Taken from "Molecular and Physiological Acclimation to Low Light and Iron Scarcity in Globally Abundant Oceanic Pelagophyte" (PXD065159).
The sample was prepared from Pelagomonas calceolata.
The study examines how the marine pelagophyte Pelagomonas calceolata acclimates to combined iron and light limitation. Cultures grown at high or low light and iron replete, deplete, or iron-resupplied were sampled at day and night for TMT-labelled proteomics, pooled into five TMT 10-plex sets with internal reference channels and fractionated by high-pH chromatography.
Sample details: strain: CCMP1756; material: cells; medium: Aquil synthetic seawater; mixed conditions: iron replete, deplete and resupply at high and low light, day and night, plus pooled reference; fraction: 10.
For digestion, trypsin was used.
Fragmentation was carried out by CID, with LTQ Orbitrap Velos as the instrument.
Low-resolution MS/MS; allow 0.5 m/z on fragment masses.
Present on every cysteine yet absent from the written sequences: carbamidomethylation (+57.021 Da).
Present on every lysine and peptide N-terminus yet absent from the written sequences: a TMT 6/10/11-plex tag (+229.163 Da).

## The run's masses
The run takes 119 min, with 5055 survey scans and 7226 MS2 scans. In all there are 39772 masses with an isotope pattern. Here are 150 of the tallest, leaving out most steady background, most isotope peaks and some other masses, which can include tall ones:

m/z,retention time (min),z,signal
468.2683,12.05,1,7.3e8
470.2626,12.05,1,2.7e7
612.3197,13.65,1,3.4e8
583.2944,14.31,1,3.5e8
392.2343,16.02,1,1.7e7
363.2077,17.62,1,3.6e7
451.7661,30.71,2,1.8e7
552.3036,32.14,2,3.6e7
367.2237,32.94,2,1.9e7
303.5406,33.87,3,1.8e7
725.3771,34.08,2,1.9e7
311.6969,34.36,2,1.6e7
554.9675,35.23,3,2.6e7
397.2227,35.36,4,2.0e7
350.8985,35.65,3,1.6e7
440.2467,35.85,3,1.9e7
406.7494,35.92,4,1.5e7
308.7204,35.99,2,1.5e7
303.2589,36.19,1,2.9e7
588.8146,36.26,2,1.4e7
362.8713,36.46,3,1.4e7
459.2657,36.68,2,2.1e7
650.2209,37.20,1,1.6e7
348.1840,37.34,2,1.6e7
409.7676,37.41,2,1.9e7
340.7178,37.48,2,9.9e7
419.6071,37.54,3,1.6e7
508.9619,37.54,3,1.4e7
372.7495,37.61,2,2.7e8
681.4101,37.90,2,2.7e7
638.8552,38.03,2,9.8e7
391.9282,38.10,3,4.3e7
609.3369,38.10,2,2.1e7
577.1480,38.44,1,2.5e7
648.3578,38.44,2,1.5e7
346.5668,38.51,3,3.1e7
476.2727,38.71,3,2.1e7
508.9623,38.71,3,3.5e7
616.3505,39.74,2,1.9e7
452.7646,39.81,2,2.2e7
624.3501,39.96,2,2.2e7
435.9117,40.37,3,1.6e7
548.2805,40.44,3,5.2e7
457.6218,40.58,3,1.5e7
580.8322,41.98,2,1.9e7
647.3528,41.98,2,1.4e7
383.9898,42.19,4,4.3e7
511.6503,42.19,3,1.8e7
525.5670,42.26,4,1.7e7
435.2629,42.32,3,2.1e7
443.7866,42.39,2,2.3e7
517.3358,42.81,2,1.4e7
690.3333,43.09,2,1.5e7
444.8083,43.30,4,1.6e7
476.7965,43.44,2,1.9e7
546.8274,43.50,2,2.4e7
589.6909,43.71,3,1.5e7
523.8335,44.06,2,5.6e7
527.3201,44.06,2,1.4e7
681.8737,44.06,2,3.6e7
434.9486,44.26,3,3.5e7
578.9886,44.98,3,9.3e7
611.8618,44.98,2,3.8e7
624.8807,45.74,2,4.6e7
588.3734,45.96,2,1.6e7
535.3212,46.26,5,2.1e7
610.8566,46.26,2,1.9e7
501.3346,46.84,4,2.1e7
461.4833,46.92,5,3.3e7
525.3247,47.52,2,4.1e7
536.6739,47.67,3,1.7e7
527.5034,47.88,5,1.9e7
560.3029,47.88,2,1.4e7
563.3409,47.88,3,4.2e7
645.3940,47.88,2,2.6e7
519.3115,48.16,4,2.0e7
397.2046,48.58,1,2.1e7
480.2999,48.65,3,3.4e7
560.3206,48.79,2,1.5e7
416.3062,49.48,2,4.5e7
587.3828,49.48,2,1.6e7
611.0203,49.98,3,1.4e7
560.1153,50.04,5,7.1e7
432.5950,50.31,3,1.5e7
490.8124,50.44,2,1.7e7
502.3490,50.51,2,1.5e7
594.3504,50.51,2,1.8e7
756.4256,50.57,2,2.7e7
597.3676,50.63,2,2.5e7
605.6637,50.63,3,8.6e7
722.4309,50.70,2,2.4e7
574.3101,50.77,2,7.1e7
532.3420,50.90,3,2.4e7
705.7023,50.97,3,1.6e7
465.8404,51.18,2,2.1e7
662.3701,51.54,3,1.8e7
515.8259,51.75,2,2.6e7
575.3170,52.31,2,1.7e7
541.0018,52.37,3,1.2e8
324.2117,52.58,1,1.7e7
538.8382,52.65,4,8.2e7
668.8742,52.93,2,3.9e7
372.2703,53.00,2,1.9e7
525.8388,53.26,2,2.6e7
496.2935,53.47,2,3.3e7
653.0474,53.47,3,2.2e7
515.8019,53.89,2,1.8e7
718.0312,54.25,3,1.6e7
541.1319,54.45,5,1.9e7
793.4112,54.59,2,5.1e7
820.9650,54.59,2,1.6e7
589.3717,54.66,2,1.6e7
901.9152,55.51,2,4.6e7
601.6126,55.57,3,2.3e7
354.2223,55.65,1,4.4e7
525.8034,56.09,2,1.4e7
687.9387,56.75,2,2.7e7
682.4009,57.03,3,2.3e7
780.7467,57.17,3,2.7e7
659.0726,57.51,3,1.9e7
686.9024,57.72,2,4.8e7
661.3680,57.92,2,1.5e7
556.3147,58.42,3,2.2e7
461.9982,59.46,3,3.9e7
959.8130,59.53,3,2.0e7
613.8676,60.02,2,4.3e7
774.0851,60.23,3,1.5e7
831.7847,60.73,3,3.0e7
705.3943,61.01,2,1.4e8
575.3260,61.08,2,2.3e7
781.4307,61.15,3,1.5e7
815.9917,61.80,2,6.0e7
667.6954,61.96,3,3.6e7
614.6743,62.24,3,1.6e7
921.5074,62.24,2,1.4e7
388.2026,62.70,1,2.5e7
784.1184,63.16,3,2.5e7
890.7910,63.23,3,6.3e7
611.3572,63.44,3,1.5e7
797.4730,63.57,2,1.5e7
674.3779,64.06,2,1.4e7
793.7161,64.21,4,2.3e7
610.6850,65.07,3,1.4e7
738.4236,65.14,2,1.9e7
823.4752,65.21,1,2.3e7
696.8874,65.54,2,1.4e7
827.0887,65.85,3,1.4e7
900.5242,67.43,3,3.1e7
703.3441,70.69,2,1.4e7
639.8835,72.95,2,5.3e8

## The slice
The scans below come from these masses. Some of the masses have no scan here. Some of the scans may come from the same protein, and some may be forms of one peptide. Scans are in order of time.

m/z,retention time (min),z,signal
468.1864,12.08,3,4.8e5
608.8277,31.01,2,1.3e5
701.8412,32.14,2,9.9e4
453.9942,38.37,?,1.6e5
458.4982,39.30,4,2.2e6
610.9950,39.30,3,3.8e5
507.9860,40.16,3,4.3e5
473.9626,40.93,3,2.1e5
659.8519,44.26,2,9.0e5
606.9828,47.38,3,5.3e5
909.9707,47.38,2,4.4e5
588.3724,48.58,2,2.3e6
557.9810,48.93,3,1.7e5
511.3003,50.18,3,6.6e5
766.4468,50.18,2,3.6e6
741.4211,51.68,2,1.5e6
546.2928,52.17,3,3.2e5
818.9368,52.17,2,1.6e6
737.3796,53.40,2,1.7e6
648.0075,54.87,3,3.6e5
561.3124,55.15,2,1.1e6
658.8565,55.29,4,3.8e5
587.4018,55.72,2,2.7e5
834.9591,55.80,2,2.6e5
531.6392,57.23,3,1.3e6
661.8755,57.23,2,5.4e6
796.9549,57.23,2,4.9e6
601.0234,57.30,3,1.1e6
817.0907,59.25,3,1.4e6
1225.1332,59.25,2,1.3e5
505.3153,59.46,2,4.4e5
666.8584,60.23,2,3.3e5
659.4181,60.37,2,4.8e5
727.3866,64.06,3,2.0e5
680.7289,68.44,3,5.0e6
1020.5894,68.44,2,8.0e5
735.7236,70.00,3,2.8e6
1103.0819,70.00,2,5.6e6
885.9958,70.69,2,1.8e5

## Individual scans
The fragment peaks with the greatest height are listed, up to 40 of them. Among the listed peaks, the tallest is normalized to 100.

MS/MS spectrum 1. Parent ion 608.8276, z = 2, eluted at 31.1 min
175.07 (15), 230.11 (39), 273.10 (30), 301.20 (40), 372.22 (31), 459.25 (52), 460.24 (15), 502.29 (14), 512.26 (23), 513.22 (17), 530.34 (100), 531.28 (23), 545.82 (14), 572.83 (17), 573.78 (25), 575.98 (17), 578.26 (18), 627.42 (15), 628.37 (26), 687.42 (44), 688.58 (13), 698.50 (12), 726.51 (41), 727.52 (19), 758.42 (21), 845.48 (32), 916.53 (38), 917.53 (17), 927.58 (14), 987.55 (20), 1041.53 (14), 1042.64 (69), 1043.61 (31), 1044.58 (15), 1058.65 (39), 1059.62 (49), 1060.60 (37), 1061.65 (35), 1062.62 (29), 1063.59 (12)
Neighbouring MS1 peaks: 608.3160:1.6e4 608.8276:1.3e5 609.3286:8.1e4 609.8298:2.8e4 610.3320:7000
Peak labels:
ion	m/z
y1 +R	175.07
y6	687.42
y7 +A	758.42
y8 +S	845.48
y9 +A	916.53
b1 +A	301.20
b2 +A	372.22
b3 +S	459.25
b4 +A	530.34
b5 +P	627.42
b6 +V	726.51
b8 +SN	927.58
b9 +D	1042.64
b4-18	512.26
a4	502.29
a6	698.50
y2-17 or a1	273.10
b3 M+1	460.24
b4 M+1	531.28
y6 M+1	688.58
b6 M+1	727.52
y9 M+1	917.53
b9 M+1	1043.61
ID: AASAPVSNDR - 99%
From: Cyclic nucleotide-binding domain-containing protein (PECAL_5P17520, A0A8J2SZN1)

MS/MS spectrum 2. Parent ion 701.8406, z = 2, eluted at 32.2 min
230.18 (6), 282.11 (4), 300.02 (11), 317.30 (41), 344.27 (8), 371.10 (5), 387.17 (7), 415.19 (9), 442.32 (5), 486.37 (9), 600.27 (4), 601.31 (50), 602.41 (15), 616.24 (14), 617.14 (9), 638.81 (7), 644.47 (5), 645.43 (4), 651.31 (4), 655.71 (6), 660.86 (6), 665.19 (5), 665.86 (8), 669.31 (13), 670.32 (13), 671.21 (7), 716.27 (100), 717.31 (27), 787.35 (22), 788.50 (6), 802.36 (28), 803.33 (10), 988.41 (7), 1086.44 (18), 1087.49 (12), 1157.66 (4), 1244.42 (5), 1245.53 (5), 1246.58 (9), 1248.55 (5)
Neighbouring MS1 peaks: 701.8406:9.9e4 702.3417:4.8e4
Peak labels:
ion	m/z
y3 +AAR	317.30
y6 +PSD	616.24
y8 +DA	802.36
y10 +AD	988.41
b3 +GGA	415.19
b4 +A	486.37
b5 +D	601.31
b6 +D	716.27
b7 +A	787.35
b10 +PSD	1086.44
b11 +A	1157.66
y7-18	669.31
y7-17	670.32
a3	387.17
b5 M+1	602.41
y7-17 M+1	671.21
b6 M+1	717.31
b7 M+1	788.50
y8 M+1	803.33
b10 M+1	1087.49
ID: GGAADDAPSDAAR - 99%
From: Aldehyde dehydrogenase (PECAL_5P26910, A0A8J2SVC8)

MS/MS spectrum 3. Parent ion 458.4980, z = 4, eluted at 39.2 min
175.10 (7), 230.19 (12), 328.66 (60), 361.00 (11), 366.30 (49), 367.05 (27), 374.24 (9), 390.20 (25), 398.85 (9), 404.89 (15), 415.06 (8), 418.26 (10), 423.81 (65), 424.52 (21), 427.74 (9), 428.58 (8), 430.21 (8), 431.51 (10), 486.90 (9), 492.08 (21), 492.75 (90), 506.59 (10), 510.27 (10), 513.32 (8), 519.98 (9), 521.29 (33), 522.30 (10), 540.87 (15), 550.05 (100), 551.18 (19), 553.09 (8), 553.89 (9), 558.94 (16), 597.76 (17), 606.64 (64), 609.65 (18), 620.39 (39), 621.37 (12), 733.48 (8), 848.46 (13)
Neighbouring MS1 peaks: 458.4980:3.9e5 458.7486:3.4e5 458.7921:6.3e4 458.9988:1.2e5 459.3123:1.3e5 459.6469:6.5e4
Peak labels:
ion	m/z
y1 +R	175.10
y4 +AAG	374.24
y5^2+ +K	366.30
y6^2+ +D	423.81
y7^2+ +H	492.75
y7^3+	328.66
y8^2+ +D	550.05
y9^2+ +I	606.64
y9^3+	404.89
b1 +C	390.20
b2 +M	521.29
b3 +V	620.39
b4 +I	733.48
b5 +D	848.46
b8^3+ +HDK	486.90
b11^3+ +AAG	553.09
y6-18^2+	415.06
y8-18^2+	540.87
b2 M+1	522.30
b3 M+1	621.37
ID: CMVIDHDKAAGR - 99%
From: S1 motif domain-containing protein (PECAL_5P09600, A0A8J2SXA4)

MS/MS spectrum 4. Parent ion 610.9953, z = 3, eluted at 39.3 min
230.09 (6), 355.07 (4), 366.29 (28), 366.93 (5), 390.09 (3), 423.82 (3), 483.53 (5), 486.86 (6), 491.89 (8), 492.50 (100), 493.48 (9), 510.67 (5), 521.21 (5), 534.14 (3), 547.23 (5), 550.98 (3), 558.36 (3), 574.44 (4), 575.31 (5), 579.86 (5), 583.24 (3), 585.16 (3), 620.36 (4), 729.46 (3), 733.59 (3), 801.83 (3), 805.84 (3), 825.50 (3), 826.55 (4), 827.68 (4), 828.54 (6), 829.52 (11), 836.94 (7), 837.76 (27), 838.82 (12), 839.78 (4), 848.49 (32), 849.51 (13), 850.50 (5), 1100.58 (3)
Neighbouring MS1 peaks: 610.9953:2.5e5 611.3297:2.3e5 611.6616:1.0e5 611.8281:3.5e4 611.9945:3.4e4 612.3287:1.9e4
The same neutral mass as scan 3, at another charge and at about the same time. Shared peaks include that scan's b1, b2, b3, b4, b5, y5^2+, y6^2+ and y7^2+.
Peak labels:
ion	m/z
y5^2+	366.29
y6^2+ +D	423.82
y7^2+ +H	492.50
b1 +C	390.09
b2 +M	521.21
b3 +V	620.36
b4 +I	733.59
b5 +D	848.49
b7 +HD	1100.58
b7^2+	550.98
b8^2+ +K	729.46
b5 M+1	849.51
ID: CMVIDHDKAAGR - 99%
From: S1 motif domain-containing protein (PECAL_5P09600, A0A8J2SXA4)

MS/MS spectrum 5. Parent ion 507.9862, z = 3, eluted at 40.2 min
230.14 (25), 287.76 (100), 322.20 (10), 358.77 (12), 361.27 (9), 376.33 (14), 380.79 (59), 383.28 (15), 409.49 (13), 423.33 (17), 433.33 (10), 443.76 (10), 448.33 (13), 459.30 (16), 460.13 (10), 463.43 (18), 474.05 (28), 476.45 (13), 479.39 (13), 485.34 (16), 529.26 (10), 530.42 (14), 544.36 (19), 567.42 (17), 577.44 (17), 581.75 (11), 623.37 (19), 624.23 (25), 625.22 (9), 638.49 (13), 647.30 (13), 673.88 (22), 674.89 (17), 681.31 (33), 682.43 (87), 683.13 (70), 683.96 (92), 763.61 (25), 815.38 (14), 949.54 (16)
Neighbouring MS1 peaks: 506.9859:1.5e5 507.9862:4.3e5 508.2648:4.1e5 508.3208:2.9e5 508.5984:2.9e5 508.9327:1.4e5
Peak labels: -
ID: not identified

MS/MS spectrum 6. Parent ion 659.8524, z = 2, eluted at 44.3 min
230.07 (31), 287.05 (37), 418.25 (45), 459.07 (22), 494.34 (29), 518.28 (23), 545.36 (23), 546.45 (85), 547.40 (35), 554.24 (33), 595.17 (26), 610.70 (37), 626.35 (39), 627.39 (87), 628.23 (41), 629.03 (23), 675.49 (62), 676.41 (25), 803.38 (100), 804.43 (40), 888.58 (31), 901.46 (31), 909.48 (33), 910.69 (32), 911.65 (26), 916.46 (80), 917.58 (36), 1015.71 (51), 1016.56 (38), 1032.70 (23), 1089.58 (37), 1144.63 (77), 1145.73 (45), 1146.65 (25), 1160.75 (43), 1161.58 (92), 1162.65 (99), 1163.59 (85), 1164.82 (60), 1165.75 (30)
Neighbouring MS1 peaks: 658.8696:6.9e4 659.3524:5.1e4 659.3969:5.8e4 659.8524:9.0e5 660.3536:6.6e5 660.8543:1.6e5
Peak labels:
ion	m/z
y7	901.46
y8 +M	1032.70
b1 +G	287.05
b2 +M	418.25
b3 +Q	546.45
b4 +E	675.49
b5 +Q	803.38
b6 +L	916.46
b7 +V	1015.71
b8 +E	1144.63
a3	518.28
b3 M+1	547.40
b4 M+1	676.41
b5 M+1	804.43
b6 M+1	917.58
b7 M+1	1016.56
b8 M+1	1145.73
ID: GMQEQLVER - 99%
From: Dynein regulatory complex protein 12 (PCAL00307_LOCUS16750, A0A7S4A257)

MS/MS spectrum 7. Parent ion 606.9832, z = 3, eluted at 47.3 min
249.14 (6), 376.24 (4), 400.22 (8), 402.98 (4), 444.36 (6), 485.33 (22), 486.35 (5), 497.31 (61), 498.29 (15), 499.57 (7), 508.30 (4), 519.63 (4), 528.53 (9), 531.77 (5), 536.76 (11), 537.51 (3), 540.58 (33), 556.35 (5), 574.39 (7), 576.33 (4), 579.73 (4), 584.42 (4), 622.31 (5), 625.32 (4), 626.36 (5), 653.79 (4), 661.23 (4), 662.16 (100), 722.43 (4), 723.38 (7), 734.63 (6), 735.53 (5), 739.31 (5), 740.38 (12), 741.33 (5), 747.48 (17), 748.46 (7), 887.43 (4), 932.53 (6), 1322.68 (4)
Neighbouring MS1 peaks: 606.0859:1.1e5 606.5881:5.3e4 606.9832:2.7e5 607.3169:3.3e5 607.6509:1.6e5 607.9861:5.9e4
Peak labels:
ion	m/z
y4	400.22
y5 +P	497.31
y5^2+	249.14
y6 +E	626.36
y7 +N	740.38
y8 +M[Oxidation]	887.43
y8^2+	444.36
y9^2+ +Q	508.30
y10^2+ +G	536.76
b3 +AAL	485.33
b4 +V	584.42
b5 +Y	747.48
b7 +GQ	932.53
b8^2+ +M[Oxidation]	540.58
b10 +NE	1322.68
b10^2+	662.16
y7-18	722.43
y7-17	723.38
y10-17^2+	528.53
b3 M+1	486.35
y5 M+1	498.29
y7 M+1	741.33
b5 M+1	748.46
ID: AALVYGQM[Oxidation]NEPPGAR - 99%
From: ATP synthase subunit beta (PECAL_5P13680, A0A8J2STP4)

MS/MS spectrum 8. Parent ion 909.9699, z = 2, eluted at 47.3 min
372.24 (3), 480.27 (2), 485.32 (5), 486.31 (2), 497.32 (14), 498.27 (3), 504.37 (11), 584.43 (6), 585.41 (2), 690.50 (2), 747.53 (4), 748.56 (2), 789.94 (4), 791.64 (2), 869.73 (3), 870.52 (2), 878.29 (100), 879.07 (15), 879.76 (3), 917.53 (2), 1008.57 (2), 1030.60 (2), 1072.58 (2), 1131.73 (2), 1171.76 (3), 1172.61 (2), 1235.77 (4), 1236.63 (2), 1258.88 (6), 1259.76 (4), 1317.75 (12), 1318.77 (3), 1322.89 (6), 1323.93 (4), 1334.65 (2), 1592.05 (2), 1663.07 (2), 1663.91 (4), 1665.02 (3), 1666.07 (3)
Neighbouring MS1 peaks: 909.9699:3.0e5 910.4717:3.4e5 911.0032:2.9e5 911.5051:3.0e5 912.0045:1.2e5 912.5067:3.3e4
The same neutral mass as scan 7, in a different charge state and at about the same time. The peaks in common include scan 7's b3, b4, b5, b10 and y5.
Peak labels:
ion	m/z
y5	497.32
y10	1072.58
y12 +VY	1334.65
b2 +AA	372.24
b3 +L	485.32
b4 +V	584.43
b5 +Y	747.53
b10	1322.89
y5-17	480.27
y12-17	1317.75
b3 M+1	486.31
y5 M+1	498.27
b4 M+1	585.41
b5 M+1	748.56
y12-17 M+1	1318.77
b10 M+1	1323.93
ID: AALVYGQM[Oxidation]NEPPGAR - 90%
From: ATP synthase subunit beta (PECAL_5P13680, A0A8J2STP4)

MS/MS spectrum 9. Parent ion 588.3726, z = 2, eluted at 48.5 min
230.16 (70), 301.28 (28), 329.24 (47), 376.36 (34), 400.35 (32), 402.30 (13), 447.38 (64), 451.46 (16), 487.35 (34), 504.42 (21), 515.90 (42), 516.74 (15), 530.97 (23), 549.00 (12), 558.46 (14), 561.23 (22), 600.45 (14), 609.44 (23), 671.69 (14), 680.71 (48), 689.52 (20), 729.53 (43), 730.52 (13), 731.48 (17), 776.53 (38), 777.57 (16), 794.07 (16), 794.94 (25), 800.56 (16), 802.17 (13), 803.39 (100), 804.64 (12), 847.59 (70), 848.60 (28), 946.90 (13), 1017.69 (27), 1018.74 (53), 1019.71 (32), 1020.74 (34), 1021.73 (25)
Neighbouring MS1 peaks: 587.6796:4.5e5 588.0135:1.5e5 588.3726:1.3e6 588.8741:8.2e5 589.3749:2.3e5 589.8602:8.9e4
Peak labels:
ion	m/z
y1 +K	376.36
y2 +A	447.38
y4 +LE	689.52
y5 +S	776.53
y6 +A	847.59
b1 +V	329.24
b2 +A	400.35
b3 +S	487.35
b4 +L	600.45
b5 +E	729.53
b6 +A	800.56
y3-18	558.46
a1	301.28
b5 M+1	730.52
y5 M+1	777.57
y6 M+1	848.60
ID: VASLEAK - 95%
From: Uncharacterized protein (PCAL00307_LOCUS17592, A0A7S4A3T9)

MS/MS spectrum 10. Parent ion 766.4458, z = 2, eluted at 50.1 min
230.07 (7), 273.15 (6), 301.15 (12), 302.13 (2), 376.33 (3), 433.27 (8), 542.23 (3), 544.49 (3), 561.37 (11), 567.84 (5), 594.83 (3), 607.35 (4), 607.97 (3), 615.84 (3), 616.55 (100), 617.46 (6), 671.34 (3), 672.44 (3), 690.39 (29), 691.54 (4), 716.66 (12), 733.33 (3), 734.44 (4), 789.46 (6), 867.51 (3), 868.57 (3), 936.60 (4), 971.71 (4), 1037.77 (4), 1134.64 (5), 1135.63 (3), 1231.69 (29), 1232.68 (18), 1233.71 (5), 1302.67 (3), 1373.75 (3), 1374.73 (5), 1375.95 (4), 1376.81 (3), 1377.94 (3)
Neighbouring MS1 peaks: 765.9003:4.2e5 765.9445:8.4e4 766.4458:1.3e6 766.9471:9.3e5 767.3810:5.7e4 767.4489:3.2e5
Peak labels:
ion	m/z
y1 +K	376.33
y2 +G	433.27
y3 +Q	561.37
y4 +E	690.39
y5 +V	789.46
y6 +F	936.60
y8 +PT	1134.64
y8^2+	567.84
y9 +P	1231.69
y9^2+	616.55
b1 +A	301.15
y9-18^2+	607.35
a1	273.15
y4 M+1	691.54
y8 M+1	1135.63
y9 M+1	1232.68
ID: APPTFVEQGK - 99%
From: ATP synthase subunit beta (PECAL_5P13680, A0A8J2STP4)

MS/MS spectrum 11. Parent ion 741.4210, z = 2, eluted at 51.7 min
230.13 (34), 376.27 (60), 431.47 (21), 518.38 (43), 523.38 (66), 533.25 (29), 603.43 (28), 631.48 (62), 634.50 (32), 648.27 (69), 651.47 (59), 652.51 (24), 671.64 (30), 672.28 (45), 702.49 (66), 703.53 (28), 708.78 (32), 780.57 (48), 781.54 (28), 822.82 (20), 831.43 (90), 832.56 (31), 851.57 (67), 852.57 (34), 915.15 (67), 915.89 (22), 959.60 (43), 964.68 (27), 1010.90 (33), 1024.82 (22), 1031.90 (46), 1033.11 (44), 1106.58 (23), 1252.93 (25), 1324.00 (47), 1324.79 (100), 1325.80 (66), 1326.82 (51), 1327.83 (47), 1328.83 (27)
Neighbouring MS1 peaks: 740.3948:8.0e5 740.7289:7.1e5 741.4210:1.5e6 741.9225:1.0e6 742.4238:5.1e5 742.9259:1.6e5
Peak labels:
ion	m/z
y1 +K	376.27
y2 +F	523.38
y3 +Q	651.47
y4 +E	780.57
y5 +A	851.57
y6 +L	964.68
b2 +SN	431.47
b3 +S	518.38
b4 +L	631.48
b5 +A	702.49
b6 +E	831.43
b7 +Q	959.60
b8 +F	1106.58
y3-17	634.50
a4	603.43
y3 M+1	652.51
b5 M+1	703.53
y4 M+1	781.54
b6 M+1	832.56
y5 M+1	852.57
ID: SNSLAEQFK - 99%
From: ATP synthase F0 subunit 8 (atp8, A0A7U0KSF8)

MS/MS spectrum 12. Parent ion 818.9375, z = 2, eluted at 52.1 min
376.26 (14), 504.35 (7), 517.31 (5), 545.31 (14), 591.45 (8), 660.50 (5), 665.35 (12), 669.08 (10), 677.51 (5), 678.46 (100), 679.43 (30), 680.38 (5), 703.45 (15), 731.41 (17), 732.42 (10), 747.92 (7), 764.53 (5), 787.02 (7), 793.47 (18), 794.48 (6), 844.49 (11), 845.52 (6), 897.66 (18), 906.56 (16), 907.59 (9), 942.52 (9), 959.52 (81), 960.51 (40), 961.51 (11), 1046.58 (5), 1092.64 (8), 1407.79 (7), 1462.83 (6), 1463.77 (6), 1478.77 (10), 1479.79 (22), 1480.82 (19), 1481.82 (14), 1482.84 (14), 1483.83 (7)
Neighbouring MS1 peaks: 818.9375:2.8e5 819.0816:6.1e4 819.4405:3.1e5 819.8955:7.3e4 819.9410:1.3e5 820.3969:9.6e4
Peak labels:
ion	m/z
y1 +K	376.26
y2 +Q	504.35
y3 +S	591.45
y4 +S	678.46
y5 +D	793.47
y6 +L	906.56
y7 +W	1092.64
b3 +SNN	545.31
b4 +W	731.41
b5 +L	844.49
b6 +D	959.52
b7 +S	1046.58
y4-18	660.50
b6-17	942.52
a3	517.31
a4	703.45
y4 M+1	679.43
b4 M+1	732.42
y5 M+1	794.48
b5 M+1	845.52
y6 M+1	907.59
b6 M+1	960.51
ID: SNNWLDSSQK - 99%
From: ATP synthase F0 subunit 8 (atp8, A0A7U0KSF8)

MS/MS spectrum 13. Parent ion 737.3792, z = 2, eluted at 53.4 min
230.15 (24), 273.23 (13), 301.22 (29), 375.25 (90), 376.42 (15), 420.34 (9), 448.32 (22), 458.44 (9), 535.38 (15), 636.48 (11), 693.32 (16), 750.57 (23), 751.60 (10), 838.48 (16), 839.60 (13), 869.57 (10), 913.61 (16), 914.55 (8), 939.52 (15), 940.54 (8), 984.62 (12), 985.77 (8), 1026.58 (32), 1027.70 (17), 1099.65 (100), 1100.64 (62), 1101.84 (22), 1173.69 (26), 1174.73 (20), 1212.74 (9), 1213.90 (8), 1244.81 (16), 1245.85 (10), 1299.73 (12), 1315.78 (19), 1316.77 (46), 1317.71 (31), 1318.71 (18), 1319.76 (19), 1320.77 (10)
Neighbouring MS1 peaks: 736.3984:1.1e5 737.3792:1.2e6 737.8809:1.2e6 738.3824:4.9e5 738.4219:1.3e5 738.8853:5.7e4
Peak labels:
ion	m/z
y3 +LSR	375.25
y8	838.48
y9 +T	939.52
y10 +S	1026.58
y11 +F	1173.69
b1 +A	301.22
b2 +F	448.32
b3 +S	535.38
b4 +T	636.48
b5 +G	693.32
b6 +G	750.57
b7 +Y	913.61
b8 +A	984.62
b9 +D	1099.65
b10 +L	1212.74
b11 +S	1299.73
a1	273.23
a2	420.34
y3 M+1	376.42
b6 M+1	751.60
b7 M+1	914.55
y9 M+1	940.54
b8 M+1	985.77
y10 M+1	1027.70
b9 M+1	1100.64
y11 M+1	1174.73
b10 M+1	1213.90
ID: AFSTGGYADLSR - 99%
From: Phospho-2-dehydro-3-deoxyheptonate aldolase (PCAL00307_LOCUS15689, A0A7S4A0X9)

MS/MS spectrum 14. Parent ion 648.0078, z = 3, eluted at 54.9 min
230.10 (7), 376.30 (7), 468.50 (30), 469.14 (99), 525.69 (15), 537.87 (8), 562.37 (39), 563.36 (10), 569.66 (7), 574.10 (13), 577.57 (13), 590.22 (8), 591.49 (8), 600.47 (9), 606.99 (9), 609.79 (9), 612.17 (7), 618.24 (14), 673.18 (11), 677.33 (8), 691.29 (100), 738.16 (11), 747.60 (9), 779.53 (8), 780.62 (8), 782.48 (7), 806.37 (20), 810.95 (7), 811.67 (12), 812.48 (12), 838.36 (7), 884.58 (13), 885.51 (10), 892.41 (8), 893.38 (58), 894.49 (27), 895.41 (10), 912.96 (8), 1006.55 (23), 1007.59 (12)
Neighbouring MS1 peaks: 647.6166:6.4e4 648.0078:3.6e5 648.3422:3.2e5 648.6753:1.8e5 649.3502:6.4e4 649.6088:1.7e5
Peak labels:
ion	m/z
y4	562.37
y5 +D	677.33
y6 +E	806.37
y7 +S	893.38
y8 +L	1006.55
b4^2+	469.14
b5^2+ +L	525.69
b8^2+ +SED	691.29
b9^2+ +L	747.60
b11^2+ +CN	884.58
y4 M+1	563.36
y7 M+1	894.49
y8 M+1	1007.59
ID: SKFDLSEDLCNR - 98%
From: Tetratricopeptide repeat protein 21B (PECAL_2P18900, A0A8J2X041)

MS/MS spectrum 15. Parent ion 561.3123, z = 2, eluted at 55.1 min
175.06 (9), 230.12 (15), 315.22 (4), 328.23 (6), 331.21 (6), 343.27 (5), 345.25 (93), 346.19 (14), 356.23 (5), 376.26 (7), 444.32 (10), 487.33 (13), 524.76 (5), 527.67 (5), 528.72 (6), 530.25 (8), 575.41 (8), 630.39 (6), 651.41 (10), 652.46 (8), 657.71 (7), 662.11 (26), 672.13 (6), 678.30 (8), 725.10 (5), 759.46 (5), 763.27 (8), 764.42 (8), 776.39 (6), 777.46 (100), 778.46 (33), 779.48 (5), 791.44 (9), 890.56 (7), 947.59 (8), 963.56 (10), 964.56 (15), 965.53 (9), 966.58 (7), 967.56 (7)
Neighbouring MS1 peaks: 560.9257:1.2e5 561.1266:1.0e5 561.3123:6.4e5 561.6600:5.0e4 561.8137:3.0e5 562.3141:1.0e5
Peak labels:
ion	m/z
y1 +R	175.06
y3 +LG	345.25
y6 +MSD	678.30
y7 +L	791.44
b1 +T	331.21
b2 +L	444.32
b3 +M	575.41
b5 +SD	777.46
b6 +L	890.56
b7 +G	947.59
y3-17	328.23
y5-17	530.25
b5-18	759.46
b5 M+1	778.46
ID: TLMSDLGR - 95%
From: Phospho-2-dehydro-3-deoxyheptonate aldolase (PCAL00307_LOCUS15689, A0A7S4A0X9)

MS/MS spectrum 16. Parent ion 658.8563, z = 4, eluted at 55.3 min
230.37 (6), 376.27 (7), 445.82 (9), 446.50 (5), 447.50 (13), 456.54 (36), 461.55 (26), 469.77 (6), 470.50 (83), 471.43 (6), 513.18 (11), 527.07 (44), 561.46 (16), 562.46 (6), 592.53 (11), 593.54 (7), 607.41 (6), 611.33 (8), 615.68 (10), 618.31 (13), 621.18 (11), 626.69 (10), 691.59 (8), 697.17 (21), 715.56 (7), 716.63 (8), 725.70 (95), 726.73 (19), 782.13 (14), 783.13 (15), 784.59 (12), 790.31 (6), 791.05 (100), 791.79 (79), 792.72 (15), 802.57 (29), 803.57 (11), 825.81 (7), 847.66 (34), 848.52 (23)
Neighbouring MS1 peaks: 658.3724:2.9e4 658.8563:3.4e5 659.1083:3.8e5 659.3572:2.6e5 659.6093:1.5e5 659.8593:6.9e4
Peak labels:
ion	m/z
y6^2+	445.82
y12^2+	697.17
y13^2+ +G	725.70
y14^2+ +M	791.05
y15^2+ +I	847.66
y16^3+ +H	611.33
b3 +AFL	561.46
b5 +PG	715.56
b7^2+ +SH	470.50
b8^2+ +I	527.07
b9^2+ +M	592.53
b10^2+ +G	621.18
y13-18^2+	716.63
y14-18^2+	782.13
b6-18	784.59
b6 or y5-17	802.57
b3 M+1	562.46
ID: AFLPGSHIMGTGGASEAMVGKR - 90%
From: S1 motif domain-containing protein (PECAL_5P09600, A0A8J2SXA4)

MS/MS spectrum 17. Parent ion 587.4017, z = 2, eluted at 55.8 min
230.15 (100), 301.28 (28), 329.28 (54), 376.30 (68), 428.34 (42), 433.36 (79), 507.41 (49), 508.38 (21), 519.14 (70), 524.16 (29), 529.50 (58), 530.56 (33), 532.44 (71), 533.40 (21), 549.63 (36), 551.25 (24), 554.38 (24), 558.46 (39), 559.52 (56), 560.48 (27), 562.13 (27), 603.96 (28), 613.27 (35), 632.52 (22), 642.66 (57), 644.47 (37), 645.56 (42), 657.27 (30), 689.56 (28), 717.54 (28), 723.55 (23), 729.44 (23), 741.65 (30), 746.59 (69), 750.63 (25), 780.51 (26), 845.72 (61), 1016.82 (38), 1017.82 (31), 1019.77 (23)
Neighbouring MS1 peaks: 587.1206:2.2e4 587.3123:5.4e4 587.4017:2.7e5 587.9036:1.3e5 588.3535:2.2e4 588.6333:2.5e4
Peak labels:
ion	m/z
y1 +K	376.30
y2 +G	433.36
y3 +V	532.44
y4 +L	645.56
y5 +T	746.59
y6 +V	845.72
b1 +V	329.28
b2 +V	428.34
b3 +T	529.50
b4 +L	642.66
b5 +V	741.65
y5-17	729.44
b5-18	723.55
b6-18	780.51
a1	301.28
y3 M+1	533.40
ID: VVTLVGK - 99%
From: protein disulfide-isomerase (PCAL00307_LOCUS6396, A0A7S3ZQR8)

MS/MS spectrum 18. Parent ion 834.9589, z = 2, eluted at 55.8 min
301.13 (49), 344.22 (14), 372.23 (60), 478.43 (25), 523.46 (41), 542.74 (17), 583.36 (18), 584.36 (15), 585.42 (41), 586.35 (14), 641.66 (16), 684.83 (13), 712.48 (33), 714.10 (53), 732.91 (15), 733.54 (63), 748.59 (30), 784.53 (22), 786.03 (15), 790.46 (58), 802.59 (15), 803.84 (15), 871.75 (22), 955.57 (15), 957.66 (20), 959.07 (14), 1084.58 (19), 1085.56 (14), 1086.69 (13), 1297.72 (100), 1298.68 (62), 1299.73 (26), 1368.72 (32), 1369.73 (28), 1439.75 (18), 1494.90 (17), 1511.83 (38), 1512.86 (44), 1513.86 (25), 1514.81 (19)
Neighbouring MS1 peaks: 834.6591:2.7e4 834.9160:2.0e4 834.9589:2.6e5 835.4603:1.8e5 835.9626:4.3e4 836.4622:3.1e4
Peak labels:
ion	m/z
y5	585.42
y8 +NEE	957.66
y11 +PNE	1297.72
y12 +A	1368.72
y12^2+	684.83
b1 +A	301.13
b2 +A	372.23
b4 +PN	583.36
b5 +E	712.48
b7 +NE	955.57
b8 +E	1084.58
b12	1494.90
a2	344.22
y5 M+1	586.35
b8 M+1	1085.56
y11 M+1	1298.68
y12 M+1	1369.73
ID: AAPNENEEALLLR - 99%
From: AAA+ ATPase domain-containing protein (PECAL_5P20510, A0A8J2SZZ7)

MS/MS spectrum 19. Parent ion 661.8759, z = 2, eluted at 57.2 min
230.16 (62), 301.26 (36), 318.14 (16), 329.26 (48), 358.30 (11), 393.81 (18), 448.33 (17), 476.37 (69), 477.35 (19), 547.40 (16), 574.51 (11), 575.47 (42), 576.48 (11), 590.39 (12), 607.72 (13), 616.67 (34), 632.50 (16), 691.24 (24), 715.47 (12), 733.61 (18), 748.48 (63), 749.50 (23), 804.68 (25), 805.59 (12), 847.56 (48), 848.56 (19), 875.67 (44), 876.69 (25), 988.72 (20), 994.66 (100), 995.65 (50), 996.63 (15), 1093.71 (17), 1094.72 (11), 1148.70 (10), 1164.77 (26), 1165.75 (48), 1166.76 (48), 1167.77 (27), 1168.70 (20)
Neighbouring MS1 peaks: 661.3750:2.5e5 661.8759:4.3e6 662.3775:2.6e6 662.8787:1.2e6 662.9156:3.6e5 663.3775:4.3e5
Peak labels:
ion	m/z
y3 +LCR	448.33
y5 +AA	590.39
y7 +GT	748.48
y8 +V	847.56
y9 +F	994.66
b1 +V	329.26
b2 +F	476.37
b3 +V	575.47
b4 +G	632.50
b5 +T	733.61
b6 +A	804.68
b7 +A	875.67
b8 +L	988.72
b9 +C	1148.70
y2-17	318.14
b5-18	715.47
a1	301.26
a3	547.40
b2 M+1	477.35
b3 M+1	576.48
y7 M+1	749.50
b6 M+1	805.59
y8 M+1	848.56
b7 M+1	876.69
y9 M+1	995.65
ID: VFVGTAALCR - 99%
From: ATP synthase F0 subunit 8 (atp8, A0A7U0KSF8)

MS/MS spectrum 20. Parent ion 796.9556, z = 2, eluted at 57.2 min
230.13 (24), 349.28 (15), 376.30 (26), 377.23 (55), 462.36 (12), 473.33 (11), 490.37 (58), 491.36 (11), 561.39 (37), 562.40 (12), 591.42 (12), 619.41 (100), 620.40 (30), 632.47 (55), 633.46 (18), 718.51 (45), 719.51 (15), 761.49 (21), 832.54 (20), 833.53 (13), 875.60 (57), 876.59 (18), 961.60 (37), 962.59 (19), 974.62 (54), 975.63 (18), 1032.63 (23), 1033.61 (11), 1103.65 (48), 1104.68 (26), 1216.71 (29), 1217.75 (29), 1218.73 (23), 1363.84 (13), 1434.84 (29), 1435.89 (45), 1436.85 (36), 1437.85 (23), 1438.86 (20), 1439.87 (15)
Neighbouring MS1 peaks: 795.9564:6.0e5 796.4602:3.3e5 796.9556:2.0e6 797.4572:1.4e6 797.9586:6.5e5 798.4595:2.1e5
Peak labels:
ion	m/z
y1 +K	376.30
y3 +AN	561.39
y4 +A	632.47
y5 +E	761.49
y6 +N	875.60
y7 +V	974.62
y8 +E	1103.65
y9 +L	1216.71
b1 +F	377.23
b3 +LE	619.41
b4 +V	718.51
b5 +N	832.54
b6 +E	961.60
b7 +A	1032.63
b9 +AN	1217.75
a1	349.28
a2	462.36
a3	591.42
y2-17 or b2-17	473.33
y2 or b2	490.37
y3 M+1	562.40
b3 M+1	620.40
y4 M+1	633.46
b4 M+1	719.51
b5 M+1	833.53
y6 M+1	876.59
b6 M+1	962.59
y7 M+1	975.63
b7 M+1	1033.61
y8 M+1	1104.68
b9 M+1	1218.73
ID: FLEVNEAANK - 99%
From: S1 motif domain-containing protein (PECAL_5P09600, A0A8J2SXA4)

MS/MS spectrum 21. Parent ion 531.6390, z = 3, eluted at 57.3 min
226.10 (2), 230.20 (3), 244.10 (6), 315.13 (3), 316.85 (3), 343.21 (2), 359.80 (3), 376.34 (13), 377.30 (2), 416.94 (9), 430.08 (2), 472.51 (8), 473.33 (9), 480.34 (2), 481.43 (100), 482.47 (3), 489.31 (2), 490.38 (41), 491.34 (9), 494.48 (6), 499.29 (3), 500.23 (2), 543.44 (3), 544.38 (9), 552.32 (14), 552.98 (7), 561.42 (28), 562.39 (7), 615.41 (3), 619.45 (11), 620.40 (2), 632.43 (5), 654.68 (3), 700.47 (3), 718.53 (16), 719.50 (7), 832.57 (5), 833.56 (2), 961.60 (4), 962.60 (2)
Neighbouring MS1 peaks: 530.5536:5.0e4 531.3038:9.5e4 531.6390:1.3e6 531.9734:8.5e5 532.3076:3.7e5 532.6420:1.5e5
The same neutral mass as scan 20, in a different charge state and at about the same time. The peaks in common include scan 20's b3, b4, b5, b6, y1, y3 and y4.
Peak labels:
ion	m/z
y1 +K	376.34
y3 +AN	561.42
y4 +A	632.43
y4^2+	316.85
b3 +FLE	619.45
b4 +V	718.53
b5 +N	832.57
b5^2+	416.94
b6 +E	961.60
b6^2+	481.43
y3-17	544.38
y4-17	615.41
b4-18	700.47
y2-17 or b2-17	473.33
y2 or b2	490.38
y8^2+ or b8^2+	552.32
y3 M+1	562.39
b3 M+1	620.40
b4 M+1	719.50
b5 M+1	833.56
b6 M+1	962.60
ID: FLEVNEAANK - 99%
From: S1 motif domain-containing protein (PECAL_5P09600, A0A8J2SXA4)

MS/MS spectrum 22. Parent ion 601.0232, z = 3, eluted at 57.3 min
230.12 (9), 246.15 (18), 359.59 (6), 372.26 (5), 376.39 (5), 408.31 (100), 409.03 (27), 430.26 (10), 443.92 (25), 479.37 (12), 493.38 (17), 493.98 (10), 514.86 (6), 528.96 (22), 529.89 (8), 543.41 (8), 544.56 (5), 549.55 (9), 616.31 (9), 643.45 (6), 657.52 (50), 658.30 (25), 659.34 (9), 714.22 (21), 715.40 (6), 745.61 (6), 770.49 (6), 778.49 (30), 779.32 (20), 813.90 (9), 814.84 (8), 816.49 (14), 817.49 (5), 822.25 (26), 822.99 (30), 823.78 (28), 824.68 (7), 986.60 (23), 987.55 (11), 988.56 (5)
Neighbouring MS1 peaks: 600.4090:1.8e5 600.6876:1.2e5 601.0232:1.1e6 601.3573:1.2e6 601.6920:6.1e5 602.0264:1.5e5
Peak labels:
ion	m/z
y2 +AR	246.15
y5 +QLE	616.31
y6 +E	745.61
y7 +A	816.49
y7^2+	409.03
y9 +AV	986.60
y9^2+	493.98
b3^2+ +KLD	408.31
b4^2+ +A	443.92
b5^2+ +V	493.38
b6^2+ +A	528.96
b8^2+ +EQ	657.52
b9^2+ +L	714.22
b10^2+ +E	778.49
b11^2+ +A	813.90
y7 M+1	817.49
y9 M+1	987.55
ID: KLDAVAEQLEAR - 99%
From: Growth arrest-specific protein 8 domain-containing protein (PECAL_1P18450, A0A8J2S7I5)

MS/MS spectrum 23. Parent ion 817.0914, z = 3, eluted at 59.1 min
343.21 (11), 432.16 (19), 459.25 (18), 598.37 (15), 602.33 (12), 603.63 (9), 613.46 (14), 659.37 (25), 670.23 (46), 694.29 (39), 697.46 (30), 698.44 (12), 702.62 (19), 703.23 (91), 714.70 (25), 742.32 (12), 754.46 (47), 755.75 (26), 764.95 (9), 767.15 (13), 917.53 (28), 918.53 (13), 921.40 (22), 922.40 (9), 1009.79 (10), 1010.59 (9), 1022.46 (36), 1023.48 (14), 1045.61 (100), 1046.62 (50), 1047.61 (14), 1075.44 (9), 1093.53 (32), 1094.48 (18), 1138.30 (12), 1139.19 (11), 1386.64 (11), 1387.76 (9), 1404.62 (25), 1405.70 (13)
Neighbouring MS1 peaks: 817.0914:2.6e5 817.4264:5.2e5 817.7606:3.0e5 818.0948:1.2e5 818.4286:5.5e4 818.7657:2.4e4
Peak labels:
ion	m/z
y3 +QER	432.16
y5 +GL	602.33
y6 +G	659.37
y8 +DM[Oxidation]	921.40
y9 +T	1022.46
y10 +A	1093.53
y11^2+ +L	603.63
y13 +PT	1404.62
y13^2+	703.23
y14^2+ +Q	767.15
b1 +I	343.21
b4 +PSA	598.37
b5 +V	697.46
b6 +G	754.46
b7 +Y	917.53
b7^2+	459.25
b8 +Q	1045.61
b12^2+	714.70
b13^2+ +T	764.95
b18^2+	1009.79
b20^2+ +QE	1138.30
y10-18	1075.44
y13-18	1386.64
b10-18^2+	613.46
b11-18^2+	670.23
b5 M+1	698.44
b7 M+1	918.53
y8 M+1	922.40
y9 M+1	1023.48
b8 M+1	1046.62
y10 M+1	1094.48
y13-18 M+1	1387.76
y13 M+1	1405.70
ID: IPSAVGYQPTLATDM[Oxidation]GGLQER - 99%
From: ATP synthase subunit beta (PECAL_5P13680, A0A8J2STP4)

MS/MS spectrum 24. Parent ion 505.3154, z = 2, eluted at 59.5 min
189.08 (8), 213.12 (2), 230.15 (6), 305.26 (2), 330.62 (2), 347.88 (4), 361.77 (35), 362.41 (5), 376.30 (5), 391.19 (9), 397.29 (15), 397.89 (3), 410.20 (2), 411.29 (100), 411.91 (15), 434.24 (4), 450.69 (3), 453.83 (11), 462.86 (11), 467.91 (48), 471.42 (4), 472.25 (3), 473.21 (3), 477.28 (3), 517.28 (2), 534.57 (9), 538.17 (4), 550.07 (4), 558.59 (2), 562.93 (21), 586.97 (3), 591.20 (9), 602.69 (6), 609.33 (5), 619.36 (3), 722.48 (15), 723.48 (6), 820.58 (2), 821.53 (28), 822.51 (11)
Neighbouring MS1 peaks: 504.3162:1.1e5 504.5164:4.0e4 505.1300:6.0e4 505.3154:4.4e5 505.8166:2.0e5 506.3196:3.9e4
Peak labels: -
ID: unassigned

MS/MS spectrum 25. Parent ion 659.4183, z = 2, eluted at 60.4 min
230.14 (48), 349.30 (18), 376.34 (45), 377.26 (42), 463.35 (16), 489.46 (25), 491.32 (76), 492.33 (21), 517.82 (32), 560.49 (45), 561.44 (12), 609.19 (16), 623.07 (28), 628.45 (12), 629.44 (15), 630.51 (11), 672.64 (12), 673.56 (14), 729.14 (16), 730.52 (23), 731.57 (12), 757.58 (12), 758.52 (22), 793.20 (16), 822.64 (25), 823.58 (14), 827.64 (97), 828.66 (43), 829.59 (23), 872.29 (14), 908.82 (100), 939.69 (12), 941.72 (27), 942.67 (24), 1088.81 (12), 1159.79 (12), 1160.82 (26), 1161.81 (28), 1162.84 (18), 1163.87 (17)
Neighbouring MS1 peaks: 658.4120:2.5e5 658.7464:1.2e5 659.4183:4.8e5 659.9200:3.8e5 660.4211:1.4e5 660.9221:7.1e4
Peak labels:
ion	m/z
y1 +K	376.34
y2 +L	489.46
y3 +A	560.49
y4 +I	673.56
y5 +G	730.52
y6 +P	827.64
y7 +N	941.72
b2 +FN	491.32
b5 +PGI	758.52
b6 +A	829.59
b7 +L	942.67
b4-17	628.45
a1	349.30
a2	463.35
b2 M+1	492.33
y3 M+1	561.44
y5 M+1	731.57
y6 M+1	828.66
ID: FNPGIALK - 99%
From: CSC1/OSCA1-like 7TM region domain-containing protein (PECAL_5P26770, A0A8J2X2U5)

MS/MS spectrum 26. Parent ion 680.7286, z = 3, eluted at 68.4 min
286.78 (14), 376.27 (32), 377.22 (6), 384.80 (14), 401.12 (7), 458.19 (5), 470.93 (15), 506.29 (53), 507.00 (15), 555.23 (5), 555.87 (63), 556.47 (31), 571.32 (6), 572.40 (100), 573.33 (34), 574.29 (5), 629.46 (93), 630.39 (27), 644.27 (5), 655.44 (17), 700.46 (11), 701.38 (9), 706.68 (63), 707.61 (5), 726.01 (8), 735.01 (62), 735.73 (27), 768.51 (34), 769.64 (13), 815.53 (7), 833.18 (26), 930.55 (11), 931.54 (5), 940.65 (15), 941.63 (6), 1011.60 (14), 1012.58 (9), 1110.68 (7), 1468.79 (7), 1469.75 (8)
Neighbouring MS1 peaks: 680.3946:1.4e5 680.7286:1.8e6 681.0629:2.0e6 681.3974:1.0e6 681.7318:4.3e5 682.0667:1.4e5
Peak labels:
ion	m/z
y1 +K	376.27
y3 +PV	572.40
y3^2+	286.78
y4 +G	629.46
y5 +A	700.46
y6 +D	815.53
y7 +D	930.55
b4	655.44
b5 +I	768.51
b5^2+	384.80
b7 +GD	940.65
b7^2+	470.93
b8 +A	1011.60
b8^2+	506.29
b9 +V	1110.68
b9^2+	555.87
b12^2+ +DDA	706.68
b13 +G	1468.79
b13^2+	735.01
b15^2+ +PV	833.18
b13-18^2+	726.01
y1 M+1	377.22
y3 M+1	573.33
y4 M+1	630.39
b5 M+1	769.64
y7 M+1	931.54
b7 M+1	941.63
b8 M+1	1012.58
ID: IVNVIGDAVDDAGPVK - 99%
From: ATP synthase subunit beta (PECAL_5P13680, A0A8J2STP4)

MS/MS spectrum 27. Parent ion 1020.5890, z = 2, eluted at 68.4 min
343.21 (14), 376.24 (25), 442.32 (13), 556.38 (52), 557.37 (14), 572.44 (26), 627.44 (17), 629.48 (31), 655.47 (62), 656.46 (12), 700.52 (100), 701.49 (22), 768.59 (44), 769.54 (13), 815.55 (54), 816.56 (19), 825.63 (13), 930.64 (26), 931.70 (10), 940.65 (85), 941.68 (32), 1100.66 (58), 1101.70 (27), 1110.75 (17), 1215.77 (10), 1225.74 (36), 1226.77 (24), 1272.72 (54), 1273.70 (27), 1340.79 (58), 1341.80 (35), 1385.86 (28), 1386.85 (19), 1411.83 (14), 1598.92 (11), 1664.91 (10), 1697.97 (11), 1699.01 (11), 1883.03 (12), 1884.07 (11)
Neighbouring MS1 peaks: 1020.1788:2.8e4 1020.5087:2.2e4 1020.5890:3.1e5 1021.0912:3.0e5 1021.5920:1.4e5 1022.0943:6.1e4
Same neutral mass as scan 26, in a different charge state and at about the same time. Shared peaks include scan 26's b7, b9, y1, y3, y4, y5, y6 and y7.
Peak labels:
ion	m/z
y1 +K	376.24
y3 +PV	572.44
y4 +G	629.48
y5 +A	700.52
y6 +D	815.55
y7 +D	930.64
y9 +AV	1100.66
y10 +D	1215.77
y11 +G	1272.72
y12 +I	1385.86
y14 +NV	1598.92
y15 +V	1697.97
b1 +I	343.21
b2 +V	442.32
b3 +N	556.38
b4 +V	655.47
b5 +I	768.59
b6 +G	825.63
b7 +D	940.65
b9 +AV	1110.75
b10 +D	1225.74
b11 +D	1340.79
b12 +A	1411.83
b15 +GPV	1664.91
a4	627.44
b3 M+1	557.37
b4 M+1	656.46
y5 M+1	701.49
b5 M+1	769.54
y6 M+1	816.56
y7 M+1	931.70
b7 M+1	941.68
y9 M+1	1101.70
b10 M+1	1226.77
y11 M+1	1273.70
b11 M+1	1341.80
y12 M+1	1386.85
y15 M+1	1699.01
ID: IVNVIGDAVDDAGPVK - 99%
From: ATP synthase subunit beta (PECAL_5P13680, A0A8J2STP4)

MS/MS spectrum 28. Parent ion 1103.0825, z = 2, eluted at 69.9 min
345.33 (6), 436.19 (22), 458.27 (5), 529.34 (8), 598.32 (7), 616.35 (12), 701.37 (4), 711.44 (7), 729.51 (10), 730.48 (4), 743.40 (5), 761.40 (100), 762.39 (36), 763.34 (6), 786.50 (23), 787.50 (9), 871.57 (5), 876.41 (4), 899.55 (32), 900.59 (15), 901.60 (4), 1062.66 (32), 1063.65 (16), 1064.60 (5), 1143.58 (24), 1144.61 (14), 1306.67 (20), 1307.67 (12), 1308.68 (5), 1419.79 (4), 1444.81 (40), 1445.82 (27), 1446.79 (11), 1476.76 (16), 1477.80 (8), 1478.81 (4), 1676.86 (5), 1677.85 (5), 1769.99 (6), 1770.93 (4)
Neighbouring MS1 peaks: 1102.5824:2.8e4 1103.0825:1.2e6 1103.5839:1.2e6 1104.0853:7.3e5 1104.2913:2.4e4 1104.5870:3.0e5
Peak labels:
ion	m/z
y4	436.19
y7 +PLD	761.40
y8 +D	876.41
y11 +PAV	1143.58
y12 +Y	1306.67
y13 +I	1419.79
y14 +G	1476.76
y16 +SL	1676.86
b1 +D	345.33
b2 +I	458.27
b3 +A	529.34
b4 +S	616.35
b5 +L	729.51
b6 +G	786.50
b7 +I	899.55
b8 +Y	1062.66
b12	1444.81
b15 +PLD	1769.99
y7-18	743.40
b4-18	598.32
b5-18	711.44
a7	871.57
b5 M+1	730.48
y7 M+1	762.39
b6 M+1	787.50
b7 M+1	900.59
b8 M+1	1063.65
y11 M+1	1144.61
y12 M+1	1307.67
b12 M+1	1445.82
y14 M+1	1477.80
y16 M+1	1677.85
b15 M+1	1770.93
ID: DIASLGIYPAVDPLDSSSR - 99%
From: ATP synthase subunit beta (PECAL_5P13680, A0A8J2STP4)

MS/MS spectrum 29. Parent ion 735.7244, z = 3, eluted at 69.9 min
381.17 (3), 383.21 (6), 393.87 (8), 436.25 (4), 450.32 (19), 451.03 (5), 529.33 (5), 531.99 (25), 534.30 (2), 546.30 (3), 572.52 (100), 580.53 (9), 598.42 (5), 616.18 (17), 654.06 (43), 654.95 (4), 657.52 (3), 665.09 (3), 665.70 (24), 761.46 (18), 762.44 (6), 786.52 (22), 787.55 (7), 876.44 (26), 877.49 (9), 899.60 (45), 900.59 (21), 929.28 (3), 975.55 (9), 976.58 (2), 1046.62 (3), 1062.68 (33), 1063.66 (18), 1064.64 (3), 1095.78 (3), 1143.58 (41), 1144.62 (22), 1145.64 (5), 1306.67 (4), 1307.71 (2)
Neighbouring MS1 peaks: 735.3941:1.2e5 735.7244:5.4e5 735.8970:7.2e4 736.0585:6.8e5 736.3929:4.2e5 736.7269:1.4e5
Same neutral mass as scan 28, at another charge and at about the same time. The peaks in common include that scan's b6, b7, b8, y4, y7, y8, y11 and y12.
Peak labels:
ion	m/z
y4	436.25
y7 +PLD	761.46
y7^2+	381.17
y8 +D	876.44
y9 +V	975.55
y10 +A	1046.62
y11 +P	1143.58
y11^2+	572.52
y12 +Y	1306.67
y12^2+	654.06
b3 +DIA	529.33
b6 +SLG	786.52
b6^2+	393.87
b7 +I	899.60
b7^2+	450.32
b8 +Y	1062.68
b8^2+	531.99
b9^2+ +P	580.53
b10^2+ +A	616.18
b11^2+ +V	665.70
b16^2+	929.28
y5-17	534.30
b4-18	598.42
b6 M+1	787.55
y8 M+1	877.49
b7 M+1	900.59
y9 M+1	976.58
b8 M+1	1063.66
y11 M+1	1144.62
y12 M+1	1307.71
ID: DIASLGIYPAVDPLDSSSR - 99%
From: ATP synthase subunit beta (PECAL_5P13680, A0A8J2STP4)

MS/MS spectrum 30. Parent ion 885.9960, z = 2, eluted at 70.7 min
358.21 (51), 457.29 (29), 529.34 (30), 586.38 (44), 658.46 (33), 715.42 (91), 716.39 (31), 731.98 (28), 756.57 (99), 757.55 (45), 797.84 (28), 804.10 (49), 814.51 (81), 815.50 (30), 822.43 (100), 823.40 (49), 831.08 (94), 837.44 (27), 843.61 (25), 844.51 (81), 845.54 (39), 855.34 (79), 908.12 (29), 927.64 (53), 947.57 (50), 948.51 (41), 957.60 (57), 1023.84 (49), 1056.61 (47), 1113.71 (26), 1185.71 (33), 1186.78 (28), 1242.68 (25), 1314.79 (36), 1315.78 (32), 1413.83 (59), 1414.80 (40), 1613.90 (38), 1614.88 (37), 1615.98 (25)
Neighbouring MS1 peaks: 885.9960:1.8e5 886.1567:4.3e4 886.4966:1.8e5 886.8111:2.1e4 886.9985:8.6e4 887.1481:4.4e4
Peak labels:
ion	m/z
y5	529.34
y6 +E	658.46
y8 +GE	844.51
y9 +I	957.60
y10 +V	1056.61
y11 +E	1185.71
y12 +E	1314.79
y13 +V	1413.83
b1 +Q	358.21
b2 +V	457.29
b3 +E	586.38
b4 +E	715.42
b5 +V	814.51
b6 +I	927.64
b8 +GE	1113.71
b9 +E	1242.68
b4 M+1	716.39
b5 M+1	815.50
y8 M+1	845.54
y11 M+1	1186.78
y12 M+1	1315.78
y13 M+1	1414.80
ID: QVEEVIGEEVAALR - 99%
From: Uncharacterized protein (PCAL00307_LOCUS336, A0A7S4E2A8)

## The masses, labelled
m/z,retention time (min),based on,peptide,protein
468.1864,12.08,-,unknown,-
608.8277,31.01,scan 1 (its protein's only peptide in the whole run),AASAPVSNDR,Cyclic nucleotide-binding domain-containing protein (A0A8J2SZN1) (rests on one peptide)
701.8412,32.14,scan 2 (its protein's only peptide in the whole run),GGAADDAPSDAAR,Aldehyde dehydrogenase (A0A8J2SVC8) (rests on one peptide)
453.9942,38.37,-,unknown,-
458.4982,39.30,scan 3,CMVIDHDKAAGR,S1 motif domain-containing protein (A0A8J2SXA4)
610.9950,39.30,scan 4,CMVIDHDKAAGR,S1 motif domain-containing protein (A0A8J2SXA4)
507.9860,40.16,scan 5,unknown,-
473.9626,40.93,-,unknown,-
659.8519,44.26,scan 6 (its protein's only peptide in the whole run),GMQEQLVER,Dynein regulatory complex protein 12 (A0A7S4A257) (rests on one peptide)
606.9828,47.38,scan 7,AALVYGQM[Oxidation]NEPPGAR,ATP synthase subunit beta (A0A8J2STP4)
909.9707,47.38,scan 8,AALVYGQM[Oxidation]NEPPGAR,ATP synthase subunit beta (A0A8J2STP4)
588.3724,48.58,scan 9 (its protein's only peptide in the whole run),VASLEAK,Uncharacterized protein (A0A7S4A3T9) (rests on one peptide)
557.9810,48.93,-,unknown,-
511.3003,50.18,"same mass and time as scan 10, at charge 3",APPTFVEQGK,ATP synthase subunit beta (A0A8J2STP4)
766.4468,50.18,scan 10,APPTFVEQGK,ATP synthase subunit beta (A0A8J2STP4)
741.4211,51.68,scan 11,SNSLAEQFK,atp8
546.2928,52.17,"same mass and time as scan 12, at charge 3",SNNWLDSSQK,atp8
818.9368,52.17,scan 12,SNNWLDSSQK,atp8
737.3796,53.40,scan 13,AFSTGGYADLSR,Phospho-2-dehydro-3-deoxyheptonate aldolase (A0A7S4A0X9)
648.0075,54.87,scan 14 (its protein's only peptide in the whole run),SKFDLSEDLCNR,Tetratricopeptide repeat protein 21B (A0A8J2X041) (rests on one peptide)
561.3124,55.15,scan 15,TLMSDLGR,Phospho-2-dehydro-3-deoxyheptonate aldolase (A0A7S4A0X9)
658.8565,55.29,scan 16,AFLPGSHIMGTGGASEAMVGKR,S1 motif domain-containing protein (A0A8J2SXA4)
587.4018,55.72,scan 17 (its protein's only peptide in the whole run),VVTLVGK,protein disulfide-isomerase (A0A7S3ZQR8) (rests on one peptide)
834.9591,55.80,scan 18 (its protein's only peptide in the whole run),AAPNENEEALLLR,AAA+ ATPase domain-containing protein (A0A8J2SZZ7) (rests on one peptide)
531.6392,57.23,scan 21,FLEVNEAANK,S1 motif domain-containing protein (A0A8J2SXA4)
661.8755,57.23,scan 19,VFVGTAALCR,atp8
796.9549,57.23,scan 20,FLEVNEAANK,S1 motif domain-containing protein (A0A8J2SXA4)
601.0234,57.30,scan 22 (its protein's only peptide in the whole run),KLDAVAEQLEAR,Growth arrest-specific protein 8 domain-containing protein (A0A8J2S7I5) (rests on one peptide)
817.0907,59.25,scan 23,IPSAVGYQPTLATDM[Oxidation]GGLQER,ATP synthase subunit beta (A0A8J2STP4)
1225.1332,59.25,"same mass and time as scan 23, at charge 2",IPSAVGYQPTLATDM[Oxidation]GGLQER,ATP synthase subunit beta (A0A8J2STP4)
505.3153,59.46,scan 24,unknown,-
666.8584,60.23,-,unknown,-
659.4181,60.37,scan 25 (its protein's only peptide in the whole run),FNPGIALK,CSC1/OSCA1-like 7TM region domain-containing protein (A0A8J2X2U5) (rests on one peptide)
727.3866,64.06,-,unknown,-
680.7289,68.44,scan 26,IVNVIGDAVDDAGPVK,ATP synthase subunit beta (A0A8J2STP4)
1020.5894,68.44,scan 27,IVNVIGDAVDDAGPVK,ATP synthase subunit beta (A0A8J2STP4)
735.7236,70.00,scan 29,DIASLGIYPAVDPLDSSSR,ATP synthase subunit beta (A0A8J2STP4)
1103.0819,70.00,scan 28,DIASLGIYPAVDPLDSSSR,ATP synthase subunit beta (A0A8J2STP4)
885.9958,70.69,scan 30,QVEEVIGEEVAALR,Uncharacterized protein (A0A7S4E2A8)

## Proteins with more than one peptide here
- Scans 3, 4, 16, 20 and 21: 3 peptides of S1 motif domain-containing protein (PECAL_5P09600, A0A8J2SXA4). These scans cover residues 231-252, 257-266 and 337-348 of its 420 residues.
- Scans 7, 8, 10, 23, 26, 27, 28 and 29: 5 peptides of ATP synthase subunit beta (PECAL_5P13680, A0A8J2STP4). These scans cover residues 108-123, 133-142, 233-247, 293-313 and 356-374 of its 491 residues.
- Scans 11, 12 and 19: 3 peptides of ATP synthase F0 subunit 8 (atp8, A0A7U0KSF8). These scans cover residues 49-57, 70-79 and 89-98 of its 126 residues.
- Scans 13 and 15: 2 peptides of Phospho-2-dehydro-3-deoxyheptonate aldolase (PCAL00307_LOCUS15689, A0A7S4A0X9). These scans cover residues 149-156 and 271-282 of its 560 residues.